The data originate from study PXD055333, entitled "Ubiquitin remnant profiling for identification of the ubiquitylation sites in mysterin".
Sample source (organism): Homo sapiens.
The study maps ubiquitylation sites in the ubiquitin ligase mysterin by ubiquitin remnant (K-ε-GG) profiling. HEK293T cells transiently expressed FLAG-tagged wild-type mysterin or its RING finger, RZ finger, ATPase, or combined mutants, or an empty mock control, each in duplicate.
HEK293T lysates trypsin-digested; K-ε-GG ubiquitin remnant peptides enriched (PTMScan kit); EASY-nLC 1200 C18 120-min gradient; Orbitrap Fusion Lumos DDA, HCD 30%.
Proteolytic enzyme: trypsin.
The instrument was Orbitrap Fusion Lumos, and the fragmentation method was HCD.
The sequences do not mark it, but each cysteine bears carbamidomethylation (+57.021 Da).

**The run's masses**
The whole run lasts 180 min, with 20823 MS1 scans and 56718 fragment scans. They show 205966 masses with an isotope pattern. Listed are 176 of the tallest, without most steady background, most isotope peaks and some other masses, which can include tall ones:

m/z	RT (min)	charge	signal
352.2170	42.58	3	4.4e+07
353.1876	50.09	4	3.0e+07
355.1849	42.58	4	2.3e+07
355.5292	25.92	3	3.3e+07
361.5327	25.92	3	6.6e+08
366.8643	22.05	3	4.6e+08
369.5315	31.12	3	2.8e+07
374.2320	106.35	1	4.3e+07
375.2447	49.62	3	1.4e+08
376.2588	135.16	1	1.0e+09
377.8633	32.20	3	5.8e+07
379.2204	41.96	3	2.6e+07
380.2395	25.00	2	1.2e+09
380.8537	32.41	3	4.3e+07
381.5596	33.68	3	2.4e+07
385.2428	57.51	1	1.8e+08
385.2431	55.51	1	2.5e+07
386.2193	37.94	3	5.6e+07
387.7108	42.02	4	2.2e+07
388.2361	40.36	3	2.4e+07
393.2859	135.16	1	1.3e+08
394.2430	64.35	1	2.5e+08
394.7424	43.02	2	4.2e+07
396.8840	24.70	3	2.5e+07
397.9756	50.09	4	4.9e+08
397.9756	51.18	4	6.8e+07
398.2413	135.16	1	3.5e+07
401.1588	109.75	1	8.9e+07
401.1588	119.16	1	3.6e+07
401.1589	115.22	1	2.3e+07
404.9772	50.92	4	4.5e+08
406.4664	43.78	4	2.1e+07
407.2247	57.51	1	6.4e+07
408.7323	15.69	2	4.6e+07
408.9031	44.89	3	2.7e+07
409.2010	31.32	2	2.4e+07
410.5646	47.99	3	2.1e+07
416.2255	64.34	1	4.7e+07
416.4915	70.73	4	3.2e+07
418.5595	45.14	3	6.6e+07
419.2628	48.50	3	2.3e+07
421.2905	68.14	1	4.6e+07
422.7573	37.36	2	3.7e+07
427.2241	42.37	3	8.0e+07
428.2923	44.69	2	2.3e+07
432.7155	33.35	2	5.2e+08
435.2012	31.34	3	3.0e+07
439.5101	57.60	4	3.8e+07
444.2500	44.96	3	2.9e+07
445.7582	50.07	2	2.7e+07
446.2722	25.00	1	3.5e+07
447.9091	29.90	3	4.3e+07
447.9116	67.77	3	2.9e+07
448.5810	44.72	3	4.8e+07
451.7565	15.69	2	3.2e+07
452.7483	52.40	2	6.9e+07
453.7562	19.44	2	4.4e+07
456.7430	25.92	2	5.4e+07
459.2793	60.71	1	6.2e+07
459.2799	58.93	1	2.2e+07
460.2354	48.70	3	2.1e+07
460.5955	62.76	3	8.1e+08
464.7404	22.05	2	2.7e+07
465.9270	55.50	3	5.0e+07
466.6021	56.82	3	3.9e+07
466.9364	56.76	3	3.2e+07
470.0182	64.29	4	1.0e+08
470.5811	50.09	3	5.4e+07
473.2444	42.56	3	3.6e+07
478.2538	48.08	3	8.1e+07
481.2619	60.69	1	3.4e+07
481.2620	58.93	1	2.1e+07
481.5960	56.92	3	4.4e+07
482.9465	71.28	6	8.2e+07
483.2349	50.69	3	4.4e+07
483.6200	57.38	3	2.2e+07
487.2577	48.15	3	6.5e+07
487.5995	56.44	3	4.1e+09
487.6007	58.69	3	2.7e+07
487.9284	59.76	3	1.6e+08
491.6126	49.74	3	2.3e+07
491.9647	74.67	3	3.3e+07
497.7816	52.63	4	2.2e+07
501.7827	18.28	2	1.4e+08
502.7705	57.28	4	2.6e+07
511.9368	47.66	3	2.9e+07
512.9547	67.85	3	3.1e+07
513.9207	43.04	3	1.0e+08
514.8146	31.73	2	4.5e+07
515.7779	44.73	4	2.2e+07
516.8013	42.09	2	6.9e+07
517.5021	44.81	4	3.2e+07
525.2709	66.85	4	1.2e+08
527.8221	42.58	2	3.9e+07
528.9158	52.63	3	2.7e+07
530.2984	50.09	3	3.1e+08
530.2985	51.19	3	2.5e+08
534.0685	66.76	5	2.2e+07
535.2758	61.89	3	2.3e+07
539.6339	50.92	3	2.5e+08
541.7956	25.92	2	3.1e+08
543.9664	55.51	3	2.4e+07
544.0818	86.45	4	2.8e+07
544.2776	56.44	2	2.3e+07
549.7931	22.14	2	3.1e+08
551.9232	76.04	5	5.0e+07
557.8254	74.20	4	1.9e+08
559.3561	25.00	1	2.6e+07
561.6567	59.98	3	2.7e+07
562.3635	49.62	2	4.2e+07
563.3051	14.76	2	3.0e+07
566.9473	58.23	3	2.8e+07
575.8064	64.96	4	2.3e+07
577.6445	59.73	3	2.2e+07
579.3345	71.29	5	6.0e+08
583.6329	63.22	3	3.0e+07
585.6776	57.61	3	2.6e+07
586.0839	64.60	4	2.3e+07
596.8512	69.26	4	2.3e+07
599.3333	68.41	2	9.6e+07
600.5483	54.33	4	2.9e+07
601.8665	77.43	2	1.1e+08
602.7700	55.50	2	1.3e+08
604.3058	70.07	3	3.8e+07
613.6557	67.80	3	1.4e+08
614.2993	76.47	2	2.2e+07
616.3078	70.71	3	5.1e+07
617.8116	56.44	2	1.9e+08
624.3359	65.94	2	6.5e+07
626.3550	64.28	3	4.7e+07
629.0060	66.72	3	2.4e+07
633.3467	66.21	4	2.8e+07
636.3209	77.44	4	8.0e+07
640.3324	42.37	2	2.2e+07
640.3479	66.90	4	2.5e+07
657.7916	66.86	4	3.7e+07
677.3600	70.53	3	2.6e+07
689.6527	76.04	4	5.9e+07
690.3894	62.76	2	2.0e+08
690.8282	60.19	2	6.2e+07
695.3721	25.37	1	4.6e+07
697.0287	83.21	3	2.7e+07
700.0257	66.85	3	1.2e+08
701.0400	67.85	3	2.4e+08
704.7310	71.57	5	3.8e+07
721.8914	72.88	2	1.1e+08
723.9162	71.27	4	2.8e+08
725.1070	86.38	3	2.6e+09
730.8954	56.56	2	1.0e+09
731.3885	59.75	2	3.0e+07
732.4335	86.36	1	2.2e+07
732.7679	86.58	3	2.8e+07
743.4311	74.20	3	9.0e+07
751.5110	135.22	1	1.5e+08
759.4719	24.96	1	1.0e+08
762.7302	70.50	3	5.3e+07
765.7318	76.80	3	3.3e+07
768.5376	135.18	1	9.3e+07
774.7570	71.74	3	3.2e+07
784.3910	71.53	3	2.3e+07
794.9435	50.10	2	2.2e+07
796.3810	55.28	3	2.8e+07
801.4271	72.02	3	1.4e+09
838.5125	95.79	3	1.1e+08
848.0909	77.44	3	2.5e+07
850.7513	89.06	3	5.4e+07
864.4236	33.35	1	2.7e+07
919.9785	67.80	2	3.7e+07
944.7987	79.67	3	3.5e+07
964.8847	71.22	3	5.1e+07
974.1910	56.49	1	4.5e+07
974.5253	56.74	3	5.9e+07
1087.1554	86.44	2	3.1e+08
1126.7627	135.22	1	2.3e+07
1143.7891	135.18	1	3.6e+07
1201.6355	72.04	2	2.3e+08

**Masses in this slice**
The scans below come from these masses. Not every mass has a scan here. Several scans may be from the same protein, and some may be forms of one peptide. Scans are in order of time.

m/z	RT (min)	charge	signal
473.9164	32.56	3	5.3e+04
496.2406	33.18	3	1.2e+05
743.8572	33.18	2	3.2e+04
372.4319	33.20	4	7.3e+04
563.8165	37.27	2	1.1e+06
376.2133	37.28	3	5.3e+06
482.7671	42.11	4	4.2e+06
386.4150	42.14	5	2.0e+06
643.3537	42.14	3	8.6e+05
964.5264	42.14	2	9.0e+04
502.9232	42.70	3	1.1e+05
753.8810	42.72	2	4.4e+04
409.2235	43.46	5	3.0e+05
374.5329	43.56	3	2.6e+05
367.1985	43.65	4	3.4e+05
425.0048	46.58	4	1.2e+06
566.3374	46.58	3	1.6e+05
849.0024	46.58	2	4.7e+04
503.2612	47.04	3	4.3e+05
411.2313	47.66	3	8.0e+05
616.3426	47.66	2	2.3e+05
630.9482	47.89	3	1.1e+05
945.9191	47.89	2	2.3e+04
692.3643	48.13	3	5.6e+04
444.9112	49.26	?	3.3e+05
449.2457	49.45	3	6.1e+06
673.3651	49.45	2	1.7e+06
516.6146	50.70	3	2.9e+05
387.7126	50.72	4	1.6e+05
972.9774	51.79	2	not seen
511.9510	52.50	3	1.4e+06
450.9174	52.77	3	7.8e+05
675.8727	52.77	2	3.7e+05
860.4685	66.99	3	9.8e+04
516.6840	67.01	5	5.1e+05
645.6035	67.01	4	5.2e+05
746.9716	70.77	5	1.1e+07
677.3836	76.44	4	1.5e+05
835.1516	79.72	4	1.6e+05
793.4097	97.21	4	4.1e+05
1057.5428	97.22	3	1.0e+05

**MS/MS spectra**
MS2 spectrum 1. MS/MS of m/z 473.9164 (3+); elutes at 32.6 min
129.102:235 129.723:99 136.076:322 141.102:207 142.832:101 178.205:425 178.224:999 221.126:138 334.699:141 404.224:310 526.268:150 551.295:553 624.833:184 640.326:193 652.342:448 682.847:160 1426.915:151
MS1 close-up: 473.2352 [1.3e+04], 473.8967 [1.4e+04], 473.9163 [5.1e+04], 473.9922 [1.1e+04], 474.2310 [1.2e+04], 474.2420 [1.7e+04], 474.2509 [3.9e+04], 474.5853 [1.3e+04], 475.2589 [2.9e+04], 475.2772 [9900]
Candidate peptides:
- K[GG]PGEK[GG]TFTQR [unlikely]
Matched peaks: 551.30 y4; 652.34 y5; 404.22 y3; 526.27 b4

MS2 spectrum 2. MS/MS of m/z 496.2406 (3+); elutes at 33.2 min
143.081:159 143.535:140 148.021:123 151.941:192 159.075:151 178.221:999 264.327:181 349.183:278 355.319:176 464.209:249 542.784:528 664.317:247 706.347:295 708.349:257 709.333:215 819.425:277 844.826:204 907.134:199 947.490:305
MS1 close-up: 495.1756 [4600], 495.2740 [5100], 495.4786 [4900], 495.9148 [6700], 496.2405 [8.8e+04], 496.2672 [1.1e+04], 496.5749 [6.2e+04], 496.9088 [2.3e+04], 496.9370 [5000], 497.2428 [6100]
Candidate peptides:
- AAEMHQLK[GG]DSSR [confident]
Matched peaks: 542.78 y8++; 947.49 y7; 706.35 y5; 349.18 y3; 819.43 y6; 708.35 y11++; 464.21 y4; 664.32 y10-NH3++; 143.08 b2

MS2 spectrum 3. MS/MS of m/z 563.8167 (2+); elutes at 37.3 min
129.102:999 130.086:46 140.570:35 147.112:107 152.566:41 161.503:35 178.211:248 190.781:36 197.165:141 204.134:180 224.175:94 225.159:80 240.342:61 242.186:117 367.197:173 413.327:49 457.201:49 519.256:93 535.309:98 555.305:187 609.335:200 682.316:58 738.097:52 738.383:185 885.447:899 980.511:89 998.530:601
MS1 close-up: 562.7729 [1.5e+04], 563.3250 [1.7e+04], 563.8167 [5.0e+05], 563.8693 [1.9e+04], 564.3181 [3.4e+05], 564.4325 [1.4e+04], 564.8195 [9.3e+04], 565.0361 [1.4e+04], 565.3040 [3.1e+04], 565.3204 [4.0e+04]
Candidate peptides:
- KLFEK[GG]YGK [confident]
Matched peaks: 129.10 y1-H2O; 885.45 y6; 998.53 y7; 609.34 y4; 555.31 precursor-NH3++; 738.38 y5; 204.13 y2; 367.20 y3; 242.19 b2; 147.11 y1; 224.18 b2-H2O; 519.26 FEK[GG] internal; 980.51 b7; 225.16 b2-NH3; 682.32 FEK[GG]Y internal; 130.09 y1-NH3

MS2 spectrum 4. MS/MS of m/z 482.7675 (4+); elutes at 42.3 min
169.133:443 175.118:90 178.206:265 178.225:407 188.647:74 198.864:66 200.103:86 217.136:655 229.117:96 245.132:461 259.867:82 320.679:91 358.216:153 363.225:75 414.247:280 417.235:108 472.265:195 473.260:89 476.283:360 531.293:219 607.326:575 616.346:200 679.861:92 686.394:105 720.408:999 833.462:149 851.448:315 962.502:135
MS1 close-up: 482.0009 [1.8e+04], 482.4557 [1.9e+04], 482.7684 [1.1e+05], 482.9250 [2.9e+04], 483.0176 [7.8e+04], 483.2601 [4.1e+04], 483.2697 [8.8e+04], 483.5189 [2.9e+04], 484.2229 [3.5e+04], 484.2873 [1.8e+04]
Candidate peptides:
- GRPSGK[GG]GIVEFSGKPAAR [probable]
Matched peaks: 414.25 y4; 531.29 y10++; 616.35 y12++; 833.46 y8; 962.50 y9; 417.24 y8++; 686.39 y7; 175.12 y1

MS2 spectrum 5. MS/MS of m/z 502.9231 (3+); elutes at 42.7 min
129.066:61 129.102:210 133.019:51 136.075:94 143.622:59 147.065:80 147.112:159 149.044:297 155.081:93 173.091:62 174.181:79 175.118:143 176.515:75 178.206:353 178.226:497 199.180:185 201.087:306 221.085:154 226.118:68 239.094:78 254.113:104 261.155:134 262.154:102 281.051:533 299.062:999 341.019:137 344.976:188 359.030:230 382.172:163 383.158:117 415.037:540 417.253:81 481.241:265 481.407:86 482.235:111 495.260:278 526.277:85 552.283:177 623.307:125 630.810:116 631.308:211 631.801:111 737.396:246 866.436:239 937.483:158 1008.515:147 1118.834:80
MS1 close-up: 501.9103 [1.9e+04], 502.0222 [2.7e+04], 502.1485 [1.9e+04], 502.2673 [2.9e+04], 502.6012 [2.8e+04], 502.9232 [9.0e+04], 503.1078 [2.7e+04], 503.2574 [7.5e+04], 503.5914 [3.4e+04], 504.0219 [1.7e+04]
Candidate peptides:
- QAAEVAAEK[GG]SFNK [confident]
Matched peaks: 495.26 y4; 481.24 b5-H2O; 737.40 y5; 866.44 y6; 129.10 y1-H2O; 552.28 b6-H2O; 382.17 b4-H2O; 147.11 y1; 937.48 y7; 1008.52 y8; 261.16 y2; 623.31 b7-H2O; 383.16 b4-NH3; 254.11 b3-NH3

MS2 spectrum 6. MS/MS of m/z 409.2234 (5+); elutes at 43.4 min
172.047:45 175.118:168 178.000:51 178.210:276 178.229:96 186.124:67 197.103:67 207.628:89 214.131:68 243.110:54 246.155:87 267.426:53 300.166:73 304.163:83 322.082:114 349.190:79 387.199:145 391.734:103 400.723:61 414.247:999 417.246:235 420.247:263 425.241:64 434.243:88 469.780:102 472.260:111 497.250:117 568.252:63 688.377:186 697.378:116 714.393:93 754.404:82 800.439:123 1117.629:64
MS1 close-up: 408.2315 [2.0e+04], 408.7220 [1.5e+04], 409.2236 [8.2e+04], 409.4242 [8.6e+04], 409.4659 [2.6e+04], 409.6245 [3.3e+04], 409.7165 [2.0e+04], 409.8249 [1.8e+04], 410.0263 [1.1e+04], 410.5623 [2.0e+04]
Candidate peptides:
- GRPSGK[GG]GIVEFSGK[GG]PAAR [unlikely]
Matched peaks: 414.25 y4; 175.12 y1; 387.20 SGK[GG] internal; 800.44 y7; 697.38 b6; 207.63 y4++; 434.24 b8++; 246.16 y2; 754.40 b7; 349.19 b6++; 300.17 y3-NH3; 214.13 b2; 197.10 b2-NH3; 425.24 b8-H2O++; 400.72 y7++

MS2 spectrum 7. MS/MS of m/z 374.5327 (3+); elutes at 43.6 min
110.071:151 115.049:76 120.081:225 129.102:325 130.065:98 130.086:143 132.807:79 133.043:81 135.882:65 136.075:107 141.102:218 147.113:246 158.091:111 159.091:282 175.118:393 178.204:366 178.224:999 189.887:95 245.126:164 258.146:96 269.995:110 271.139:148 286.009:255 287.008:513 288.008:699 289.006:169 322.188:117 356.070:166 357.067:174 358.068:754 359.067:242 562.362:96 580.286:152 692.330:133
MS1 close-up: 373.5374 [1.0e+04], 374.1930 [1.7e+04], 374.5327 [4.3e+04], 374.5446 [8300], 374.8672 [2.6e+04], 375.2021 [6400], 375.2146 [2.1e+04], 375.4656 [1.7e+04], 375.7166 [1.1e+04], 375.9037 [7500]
Candidate peptides: unassigned

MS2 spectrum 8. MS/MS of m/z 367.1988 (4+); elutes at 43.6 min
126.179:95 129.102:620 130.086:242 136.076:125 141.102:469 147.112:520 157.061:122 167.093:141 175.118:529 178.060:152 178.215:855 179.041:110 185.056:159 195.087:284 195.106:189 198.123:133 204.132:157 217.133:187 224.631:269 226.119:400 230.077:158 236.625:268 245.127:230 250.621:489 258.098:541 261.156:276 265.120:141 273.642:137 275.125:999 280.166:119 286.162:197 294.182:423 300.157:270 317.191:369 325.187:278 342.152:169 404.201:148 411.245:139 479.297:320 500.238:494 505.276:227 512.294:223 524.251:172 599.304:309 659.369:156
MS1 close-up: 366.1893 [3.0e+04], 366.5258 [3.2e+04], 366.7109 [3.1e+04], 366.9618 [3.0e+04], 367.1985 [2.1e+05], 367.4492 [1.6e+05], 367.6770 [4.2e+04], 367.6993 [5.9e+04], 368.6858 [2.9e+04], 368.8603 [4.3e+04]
Candidate peptides:
- HHPQVLSMK[GG]FK [confident]
Matched peaks: 275.13 b2; 129.10 y1-H2O; 147.11 y1; 500.24 b4; 250.62 b4++; 294.18 y2; 599.30 b5; 325.19 PQV internal; 300.16 b5++; 130.09 y1-NH3

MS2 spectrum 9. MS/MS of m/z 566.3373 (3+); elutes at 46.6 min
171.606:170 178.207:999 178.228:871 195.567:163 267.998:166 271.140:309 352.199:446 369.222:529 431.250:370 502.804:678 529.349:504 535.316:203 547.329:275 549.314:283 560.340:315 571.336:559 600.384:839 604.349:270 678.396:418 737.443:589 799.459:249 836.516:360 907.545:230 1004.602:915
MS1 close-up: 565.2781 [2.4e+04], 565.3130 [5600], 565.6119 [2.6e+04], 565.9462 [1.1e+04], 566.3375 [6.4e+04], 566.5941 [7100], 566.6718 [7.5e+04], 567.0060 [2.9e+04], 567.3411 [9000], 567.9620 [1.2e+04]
Candidate peptides:
- VK[GG]TLHPAVHAGILAR [confident]
Matched peaks: 1004.60 y10; 600.38 y6; 502.80 y10++; 737.44 y7; 571.34 y11++; 369.22 y7++; 529.35 y5; 352.20 TLH internal; 678.40 y13++; 431.25 b7++; 836.52 y8; 560.34 precursor-H2O+++; 549.31 b9++; 604.35 b11-H2O++; 799.46 y14++; 907.55 y9

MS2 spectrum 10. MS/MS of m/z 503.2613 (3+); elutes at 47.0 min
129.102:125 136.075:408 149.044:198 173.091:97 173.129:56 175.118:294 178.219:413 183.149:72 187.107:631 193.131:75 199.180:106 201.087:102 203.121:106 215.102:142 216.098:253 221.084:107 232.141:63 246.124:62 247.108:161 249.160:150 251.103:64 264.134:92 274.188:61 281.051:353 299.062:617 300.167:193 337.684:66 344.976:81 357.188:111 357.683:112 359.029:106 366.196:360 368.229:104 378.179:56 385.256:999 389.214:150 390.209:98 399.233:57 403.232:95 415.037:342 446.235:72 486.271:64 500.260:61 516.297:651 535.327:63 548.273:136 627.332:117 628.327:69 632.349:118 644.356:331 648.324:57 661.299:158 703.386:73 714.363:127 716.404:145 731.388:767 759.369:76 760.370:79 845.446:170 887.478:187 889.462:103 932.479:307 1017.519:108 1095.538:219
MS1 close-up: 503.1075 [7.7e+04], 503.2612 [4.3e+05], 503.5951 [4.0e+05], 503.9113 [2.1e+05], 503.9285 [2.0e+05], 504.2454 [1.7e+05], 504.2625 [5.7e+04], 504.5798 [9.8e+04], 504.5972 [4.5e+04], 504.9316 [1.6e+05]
Candidate peptides:
- QYSK[GG]GVSQMPLR [confident]
Matched peaks: 385.26 y3; 731.39 y6; 516.30 y4; 187.11 VS internal; 136.08 imm(Y); 366.20 y6++; 644.36 y5; 175.12 y1; 216.10 SQ internal; 300.17 K[GG]G internal; 887.48 y8; 661.30 b5-NH3; 714.36 y6-NH3; 627.33 y5-NH3; 357.68 y6-NH3++; 357.19 y6-H2O++; 368.23 y3-NH3; 264.13 a2; 760.37 b6-NH3; 193.13 y3++; 251.10 YS internal; 486.27 SK[GG]GV internal; 399.23 K[GG]GV internal

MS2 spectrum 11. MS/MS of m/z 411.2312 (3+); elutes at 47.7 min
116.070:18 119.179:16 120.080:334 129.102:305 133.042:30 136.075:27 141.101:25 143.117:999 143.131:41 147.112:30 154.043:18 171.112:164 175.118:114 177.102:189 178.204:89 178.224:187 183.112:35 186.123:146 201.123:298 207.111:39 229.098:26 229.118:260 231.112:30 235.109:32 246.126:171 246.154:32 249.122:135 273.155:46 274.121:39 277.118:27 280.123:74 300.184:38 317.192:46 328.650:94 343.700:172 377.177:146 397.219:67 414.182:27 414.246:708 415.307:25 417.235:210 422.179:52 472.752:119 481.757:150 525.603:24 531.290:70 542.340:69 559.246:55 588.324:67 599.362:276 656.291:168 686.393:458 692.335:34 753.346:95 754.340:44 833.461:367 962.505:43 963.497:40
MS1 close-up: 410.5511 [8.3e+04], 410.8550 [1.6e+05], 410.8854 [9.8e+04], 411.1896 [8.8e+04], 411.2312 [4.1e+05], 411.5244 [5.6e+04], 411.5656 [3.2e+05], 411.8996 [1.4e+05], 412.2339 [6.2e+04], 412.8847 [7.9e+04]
Relative to scan 4, the neutral mass is about 696.37 Da lighter. The peaks in common include that scan's y1, y4, y7, y8, y8++, y9 and y10++.
Candidate peptides:
- GIVEFSGKPAAR [confident]
Matched peaks: 143.12 a2; 414.25 y4; 686.39 y7; 833.46 y8; 120.08 imm(F); 201.12 VE-CO internal; 599.36 y6; 229.12 VE internal; 417.24 y8++; 343.70 y7++; 171.11 b2; 481.76 y9++; 186.12 GK internal; 249.12 EF-CO internal; 472.75 y9-H2O++; 175.12 y1; 531.29 y10++; 542.34 y5; 397.22 y4-NH3; 273.16 SGK internal; 317.19 y3; 962.51 y9; 207.11 FS-CO internal; 300.18 y6++; 246.15 y2; 235.11 FS internal; 277.12 EF internal

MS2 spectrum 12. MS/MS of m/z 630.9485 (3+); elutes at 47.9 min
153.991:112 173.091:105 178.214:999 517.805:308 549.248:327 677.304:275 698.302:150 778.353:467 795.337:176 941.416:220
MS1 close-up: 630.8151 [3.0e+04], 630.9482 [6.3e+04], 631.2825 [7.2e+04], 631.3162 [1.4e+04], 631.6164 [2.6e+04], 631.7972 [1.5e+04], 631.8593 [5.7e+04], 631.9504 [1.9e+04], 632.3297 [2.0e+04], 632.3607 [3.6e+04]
Candidate peptides:
- SDVNK[GG]EYYTQNMER [probable]
Matched peaks: 778.35 y6; 549.25 y4; 677.30 y5; 941.42 y7

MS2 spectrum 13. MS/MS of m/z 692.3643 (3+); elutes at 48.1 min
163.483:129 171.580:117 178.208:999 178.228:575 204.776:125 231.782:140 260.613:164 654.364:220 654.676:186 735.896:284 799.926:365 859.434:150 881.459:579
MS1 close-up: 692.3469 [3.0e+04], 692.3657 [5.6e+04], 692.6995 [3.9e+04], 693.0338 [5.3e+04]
Candidate peptides:
- AK[GG]YQYGGLNSGRPVTPPR [possible]
Matched peaks: 881.46 y16++; 799.93 y15++; 735.90 y14++; 654.36 y13++

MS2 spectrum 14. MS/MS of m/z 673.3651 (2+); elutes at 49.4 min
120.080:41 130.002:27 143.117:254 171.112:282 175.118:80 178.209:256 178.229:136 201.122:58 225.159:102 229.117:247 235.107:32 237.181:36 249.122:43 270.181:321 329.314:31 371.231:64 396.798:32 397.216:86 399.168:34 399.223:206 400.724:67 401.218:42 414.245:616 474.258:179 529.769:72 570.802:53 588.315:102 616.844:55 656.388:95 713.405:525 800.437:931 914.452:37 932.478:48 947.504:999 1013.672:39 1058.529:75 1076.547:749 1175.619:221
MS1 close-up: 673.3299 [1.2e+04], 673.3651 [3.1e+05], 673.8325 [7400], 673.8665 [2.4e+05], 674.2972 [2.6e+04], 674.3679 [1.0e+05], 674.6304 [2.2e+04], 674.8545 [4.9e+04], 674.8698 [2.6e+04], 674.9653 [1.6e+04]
Compared with scan 11, this peptide measures about 114.04 Da heavier. The peaks in common include that scan's b2, y1 and y4. Shifted by that mass, divided by the ion's charge: scan 11's y5 to 656.39, y6 to 713.41, y7 to 800.44, y7++ to 400.72, y8 to 947.50.
Candidate peptides:
- GIVEFSGK[GG]PAAR [confident]
Matched peaks: 947.50 y8; 800.44 y7; 1076.55 y9; 414.25 y4; 713.41 y6; 270.18 b3; 171.11 b2; 143.12 a2; 229.12 VE internal; 1175.62 y10; 399.22 b4; 474.26 y8++; 588.32 y10++; 656.39 y5; 397.22 y4-NH3; 175.12 y1; 1058.53 y9-H2O; 529.77 y9-H2O++; 400.72 y7++; 371.23 a4; 201.12 VE-CO internal; 932.48 b8; 120.08 imm(F); 235.11 FS internal

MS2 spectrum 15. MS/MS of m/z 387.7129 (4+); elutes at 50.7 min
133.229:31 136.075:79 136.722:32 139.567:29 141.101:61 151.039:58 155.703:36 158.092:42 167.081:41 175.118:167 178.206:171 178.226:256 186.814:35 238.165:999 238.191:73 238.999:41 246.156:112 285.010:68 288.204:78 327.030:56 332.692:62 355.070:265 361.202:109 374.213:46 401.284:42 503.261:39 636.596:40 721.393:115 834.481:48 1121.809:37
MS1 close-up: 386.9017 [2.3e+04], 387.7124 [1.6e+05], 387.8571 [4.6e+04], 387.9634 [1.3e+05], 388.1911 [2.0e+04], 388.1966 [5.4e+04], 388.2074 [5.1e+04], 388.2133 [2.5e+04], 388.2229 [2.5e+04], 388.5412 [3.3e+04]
Candidate peptides:
- K[GG]IHIDLPNEQAR [confident]
Matched peaks: 175.12 y1; 721.39 b5; 246.16 y2; 361.20 b5++; 834.48 b6; 374.21 y3; 158.09 y1-NH3; 503.26 y4

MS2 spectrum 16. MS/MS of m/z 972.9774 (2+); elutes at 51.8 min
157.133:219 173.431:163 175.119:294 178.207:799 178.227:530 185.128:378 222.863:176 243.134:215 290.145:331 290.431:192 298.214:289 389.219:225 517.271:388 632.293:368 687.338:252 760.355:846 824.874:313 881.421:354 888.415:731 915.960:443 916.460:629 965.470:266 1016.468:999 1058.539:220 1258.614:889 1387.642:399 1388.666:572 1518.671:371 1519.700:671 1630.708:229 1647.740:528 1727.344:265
Candidate peptides:
- ALIEMEK[GG]QQQDQVDR [confident]
Matched peaks: 1016.47 y8; 1258.61 y9; 760.36 y6; 888.42 y7; 1647.74 y12; 1387.64 y10; 517.27 y4; 185.13 b2; 1518.67 y11; 632.29 y5; 290.15 y2; 175.12 y1; 298.21 b3; 687.34 b6; 1630.71 y12-NH3; 389.22 y3; 157.13 a2; 243.13 IE internal

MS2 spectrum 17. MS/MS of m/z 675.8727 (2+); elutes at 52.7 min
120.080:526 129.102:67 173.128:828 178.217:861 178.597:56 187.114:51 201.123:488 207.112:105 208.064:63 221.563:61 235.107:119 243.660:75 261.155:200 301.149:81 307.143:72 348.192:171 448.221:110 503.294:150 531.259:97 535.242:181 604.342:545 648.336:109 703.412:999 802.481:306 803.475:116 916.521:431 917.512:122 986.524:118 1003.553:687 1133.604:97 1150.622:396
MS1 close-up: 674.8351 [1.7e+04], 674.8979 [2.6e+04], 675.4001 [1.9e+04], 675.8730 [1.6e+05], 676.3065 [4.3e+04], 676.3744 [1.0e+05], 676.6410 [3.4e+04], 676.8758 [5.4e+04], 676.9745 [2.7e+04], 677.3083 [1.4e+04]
Candidate peptides:
- SLFSNVVTK[GG]NK [confident]
Matched peaks: 703.41 y5; 173.13 a2; 1003.55 y8; 604.34 y4; 120.08 imm(F); 201.12 b2; 916.52 y7; 1150.62 y9; 802.48 y6; 261.16 y2; 348.19 b3; 503.29 y3; 235.11 FS internal; 986.52 y8-NH3; 448.22 FSNV internal; 648.34 b6; 207.11 FS-CO internal; 1133.60 y9-NH3; 531.26 b5-H2O; 301.15 SNV internal; 129.10 y1-H2O

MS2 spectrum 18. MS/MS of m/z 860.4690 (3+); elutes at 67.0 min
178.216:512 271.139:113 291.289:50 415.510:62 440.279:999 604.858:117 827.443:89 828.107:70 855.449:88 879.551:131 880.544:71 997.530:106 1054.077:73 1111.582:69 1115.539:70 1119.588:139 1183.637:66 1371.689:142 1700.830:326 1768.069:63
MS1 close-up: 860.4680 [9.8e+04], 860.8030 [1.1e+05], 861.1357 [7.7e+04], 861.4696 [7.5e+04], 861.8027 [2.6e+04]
Candidate peptides:
- VK[GG]MIMATNRPDTLDPALLRPGR [possible]
Matched peaks: 440.28 y8++; 1700.83 b14; 1371.69 b11; 1119.59 y20++; 879.55 y8; 604.86 y11++; 997.53 y18++; 827.44 y21+++; 1054.08 y19++

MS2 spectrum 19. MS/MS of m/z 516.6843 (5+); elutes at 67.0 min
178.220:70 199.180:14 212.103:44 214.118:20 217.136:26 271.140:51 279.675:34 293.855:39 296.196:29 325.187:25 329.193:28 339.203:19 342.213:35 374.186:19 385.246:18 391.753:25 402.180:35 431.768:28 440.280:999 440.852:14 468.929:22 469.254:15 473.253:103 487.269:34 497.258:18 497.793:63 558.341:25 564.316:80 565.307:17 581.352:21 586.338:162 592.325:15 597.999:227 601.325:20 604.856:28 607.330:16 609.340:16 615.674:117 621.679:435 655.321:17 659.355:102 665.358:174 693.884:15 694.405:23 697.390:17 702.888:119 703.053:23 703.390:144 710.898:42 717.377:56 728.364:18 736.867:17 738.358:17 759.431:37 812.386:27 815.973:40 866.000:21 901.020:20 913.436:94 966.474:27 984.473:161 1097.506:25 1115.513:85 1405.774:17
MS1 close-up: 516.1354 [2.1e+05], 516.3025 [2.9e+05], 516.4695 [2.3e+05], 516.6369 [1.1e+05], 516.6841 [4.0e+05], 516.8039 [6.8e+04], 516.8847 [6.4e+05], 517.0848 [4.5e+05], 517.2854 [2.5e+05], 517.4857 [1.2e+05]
Candidate peptides:
- VK[GG]MIMATNRPDTLDPALLRPGR [confident]
Matched peaks: 440.28 y8++; 621.68 y17+++; 598.00 y16+++; 665.36 y18+++; 586.34 b4; 473.25 b3; 564.32 y15+++; 497.79 y9++; 717.38 b5; 710.90 y13++; 293.86 y8+++; 342.21 b2; 487.27 K[GG]MI internal; 329.19 y3; 431.77 y8-NH3++; 604.86 y11++; 391.75 y7++; 325.19 b2-NH3; 558.34 a4; 703.05 y19+++; 581.35 y5-NH3; 374.19 K[GG]M internal; 728.36 b12-NH3++; 736.87 b12++; 469.25 TNRP internal

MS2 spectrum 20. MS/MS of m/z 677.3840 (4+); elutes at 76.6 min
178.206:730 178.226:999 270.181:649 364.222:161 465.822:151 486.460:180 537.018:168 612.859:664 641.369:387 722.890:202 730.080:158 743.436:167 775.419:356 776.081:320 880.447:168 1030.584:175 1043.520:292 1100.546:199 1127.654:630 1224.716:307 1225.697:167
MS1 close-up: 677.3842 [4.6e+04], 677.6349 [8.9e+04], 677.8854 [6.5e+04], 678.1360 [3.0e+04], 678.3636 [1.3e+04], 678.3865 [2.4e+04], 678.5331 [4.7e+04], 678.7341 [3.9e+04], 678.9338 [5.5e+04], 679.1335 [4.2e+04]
Candidate peptides:
- VGIIPPK[GG]GCLLYGPPGTGK[GG]TLLAR [unlikely]
Matched peaks: 612.86 y11++; 270.18 b3; 1127.65 y10; 641.37 y12++; 775.42 y20+++; 1224.72 y11; 722.89 y13++; 1030.58 y9

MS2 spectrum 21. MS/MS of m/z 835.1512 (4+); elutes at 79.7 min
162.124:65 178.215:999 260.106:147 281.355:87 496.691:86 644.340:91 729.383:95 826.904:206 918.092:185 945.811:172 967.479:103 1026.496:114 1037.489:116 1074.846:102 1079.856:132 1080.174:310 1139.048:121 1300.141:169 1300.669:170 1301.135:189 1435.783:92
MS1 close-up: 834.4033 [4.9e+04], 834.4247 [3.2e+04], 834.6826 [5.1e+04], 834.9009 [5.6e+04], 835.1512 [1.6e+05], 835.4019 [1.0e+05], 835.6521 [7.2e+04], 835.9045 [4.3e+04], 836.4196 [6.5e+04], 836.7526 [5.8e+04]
Candidate peptides: unassigned

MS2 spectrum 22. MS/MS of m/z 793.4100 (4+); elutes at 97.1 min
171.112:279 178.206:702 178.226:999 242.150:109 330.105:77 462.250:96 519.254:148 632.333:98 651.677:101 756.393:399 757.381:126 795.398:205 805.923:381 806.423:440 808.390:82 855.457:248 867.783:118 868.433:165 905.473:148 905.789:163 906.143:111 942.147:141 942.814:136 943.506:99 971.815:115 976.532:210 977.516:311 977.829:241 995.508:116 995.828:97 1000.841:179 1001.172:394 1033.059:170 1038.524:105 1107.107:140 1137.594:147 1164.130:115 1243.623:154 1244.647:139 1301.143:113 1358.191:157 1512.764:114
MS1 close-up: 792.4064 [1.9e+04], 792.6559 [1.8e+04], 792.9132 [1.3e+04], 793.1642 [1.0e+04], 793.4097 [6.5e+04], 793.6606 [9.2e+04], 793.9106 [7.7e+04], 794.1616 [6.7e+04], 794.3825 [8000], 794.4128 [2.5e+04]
Candidate peptides:
- AVASQLDCNFLK[GG]VVSSSIVDKYIGESAR [confident]
Matched peaks: 806.42 y15++ 13C; 756.39 y14++; 1001.17 y26+++ 13C; 805.92 y15++; 171.11 b2; 855.46 y16++; 976.53 y17++; 795.40 y7; 1000.84 y26+++; 1033.06 y18++; 1243.62 y21++; 519.25 y5; 905.47 y23+++; 1137.59 y10; 867.78 y22+++; 1301.14 y22++; 242.15 b3; 1038.52 y9; 632.33 y6; 462.25 y8++

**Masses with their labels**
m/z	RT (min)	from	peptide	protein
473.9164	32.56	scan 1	K[GG]PGEK[GG]TFTQR (only a guess)	NONO, if the peptide is right
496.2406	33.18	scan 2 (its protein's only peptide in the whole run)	AAEMHQLK[GG]DSSR	SLCO4A1 (rests on one peptide)
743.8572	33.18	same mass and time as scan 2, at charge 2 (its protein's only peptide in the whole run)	AAEMHQLK[GG]DSSR	SLCO4A1 (rests on one peptide)
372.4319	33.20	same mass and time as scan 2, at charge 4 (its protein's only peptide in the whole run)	AAEMHQLK[GG]DSSR	SLCO4A1 (rests on one peptide)
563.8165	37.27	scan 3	KLFEK[GG]YGK	NONO
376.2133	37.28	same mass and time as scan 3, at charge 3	KLFEK[GG]YGK	NONO
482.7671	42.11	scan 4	GRPSGK[GG]GIVEFSGKPAAR	NONO
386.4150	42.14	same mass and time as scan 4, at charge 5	GRPSGK[GG]GIVEFSGKPAAR	NONO
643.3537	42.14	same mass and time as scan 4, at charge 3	GRPSGK[GG]GIVEFSGKPAAR	NONO
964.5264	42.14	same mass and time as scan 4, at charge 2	GRPSGK[GG]GIVEFSGKPAAR	NONO
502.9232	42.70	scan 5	QAAEVAAEK[GG]SFNK	RBM22
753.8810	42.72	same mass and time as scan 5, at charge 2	QAAEVAAEK[GG]SFNK	RBM22
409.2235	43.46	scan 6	GRPSGK[GG]GIVEFSGK[GG]PAAR (only a guess)	NONO, if the peptide is right
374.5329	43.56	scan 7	unknown	-
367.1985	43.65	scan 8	HHPQVLSMK[GG]FK	ATIC
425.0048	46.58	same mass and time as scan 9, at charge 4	VK[GG]TLHPAVHAGILAR	ATIC
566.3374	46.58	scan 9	VK[GG]TLHPAVHAGILAR	ATIC
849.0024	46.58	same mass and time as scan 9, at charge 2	VK[GG]TLHPAVHAGILAR	ATIC
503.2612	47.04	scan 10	QYSK[GG]GVSQMPLR	ATIC
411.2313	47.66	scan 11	GIVEFSGKPAAR	NONO
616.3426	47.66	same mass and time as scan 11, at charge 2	GIVEFSGKPAAR	NONO
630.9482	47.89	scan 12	SDVNK[GG]EYYTQNMER	RBM22
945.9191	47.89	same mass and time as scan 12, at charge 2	SDVNK[GG]EYYTQNMER	RBM22
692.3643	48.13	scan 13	AK[GG]YQYGGLNSGRPVTPPR (uncertain)	PPP1CB, if the peptide is right
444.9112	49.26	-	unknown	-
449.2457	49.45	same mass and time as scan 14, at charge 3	GIVEFSGK[GG]PAAR	NONO
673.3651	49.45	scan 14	GIVEFSGK[GG]PAAR	NONO
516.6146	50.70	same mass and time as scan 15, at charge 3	K[GG]IHIDLPNEQAR	PSMC6
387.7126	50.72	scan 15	K[GG]IHIDLPNEQAR	PSMC6
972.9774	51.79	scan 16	ALIEMEK[GG]QQQDQVDR	NONO
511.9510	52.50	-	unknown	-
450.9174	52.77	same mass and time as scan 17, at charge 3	SLFSNVVTK[GG]NK	ATIC
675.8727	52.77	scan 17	SLFSNVVTK[GG]NK	ATIC
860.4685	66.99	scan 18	VK[GG]MIMATNRPDTLDPALLRPGR (uncertain)	PSMC6, if the peptide is right
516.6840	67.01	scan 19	VK[GG]MIMATNRPDTLDPALLRPGR	PSMC6
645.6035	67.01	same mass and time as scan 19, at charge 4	VK[GG]MIMATNRPDTLDPALLRPGR	PSMC6
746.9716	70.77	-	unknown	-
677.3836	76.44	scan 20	VGIIPPK[GG]GCLLYGPPGTGK[GG]TLLAR (only a guess)	PSMC6, if the peptide is right
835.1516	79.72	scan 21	unknown	-
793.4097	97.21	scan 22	AVASQLDCNFLK[GG]VVSSSIVDKYIGESAR	PSMC6
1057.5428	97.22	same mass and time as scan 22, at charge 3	AVASQLDCNFLK[GG]VVSSSIVDKYIGESAR	PSMC6

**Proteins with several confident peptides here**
- Scans 3, 4, 11, 14 and 16: 4 peptides of Non-POU domain-containing octamer-binding protein (NONO, Q15233). These scans cover residues 92-99, 185-202 and 273-287 of its 471 residues. Scans 1 and 6 may belong here too.
- Scans 5 and 12: 2 peptides of Pre-mRNA-splicing factor RBM22 (RBM22, Q9NW64). These scans cover residues 110-123 and 278-290 of its 420 residues.
- Scans 8, 9, 10 and 17: 4 peptides of Bifunctional purine biosynthesis protein ATIC (ATIC, P31939). These scans cover residues 65-79, 196-207, 398-408 and 469-479 of its 592 residues.
- Scans 15, 19 and 22: 3 peptides of 26S proteasome regulatory subunit 10B (PSMC6, P62333). These scans cover residues 186-213, 273-294 and 298-309 of its 389 residues. Scans 18 and 20 may belong here too.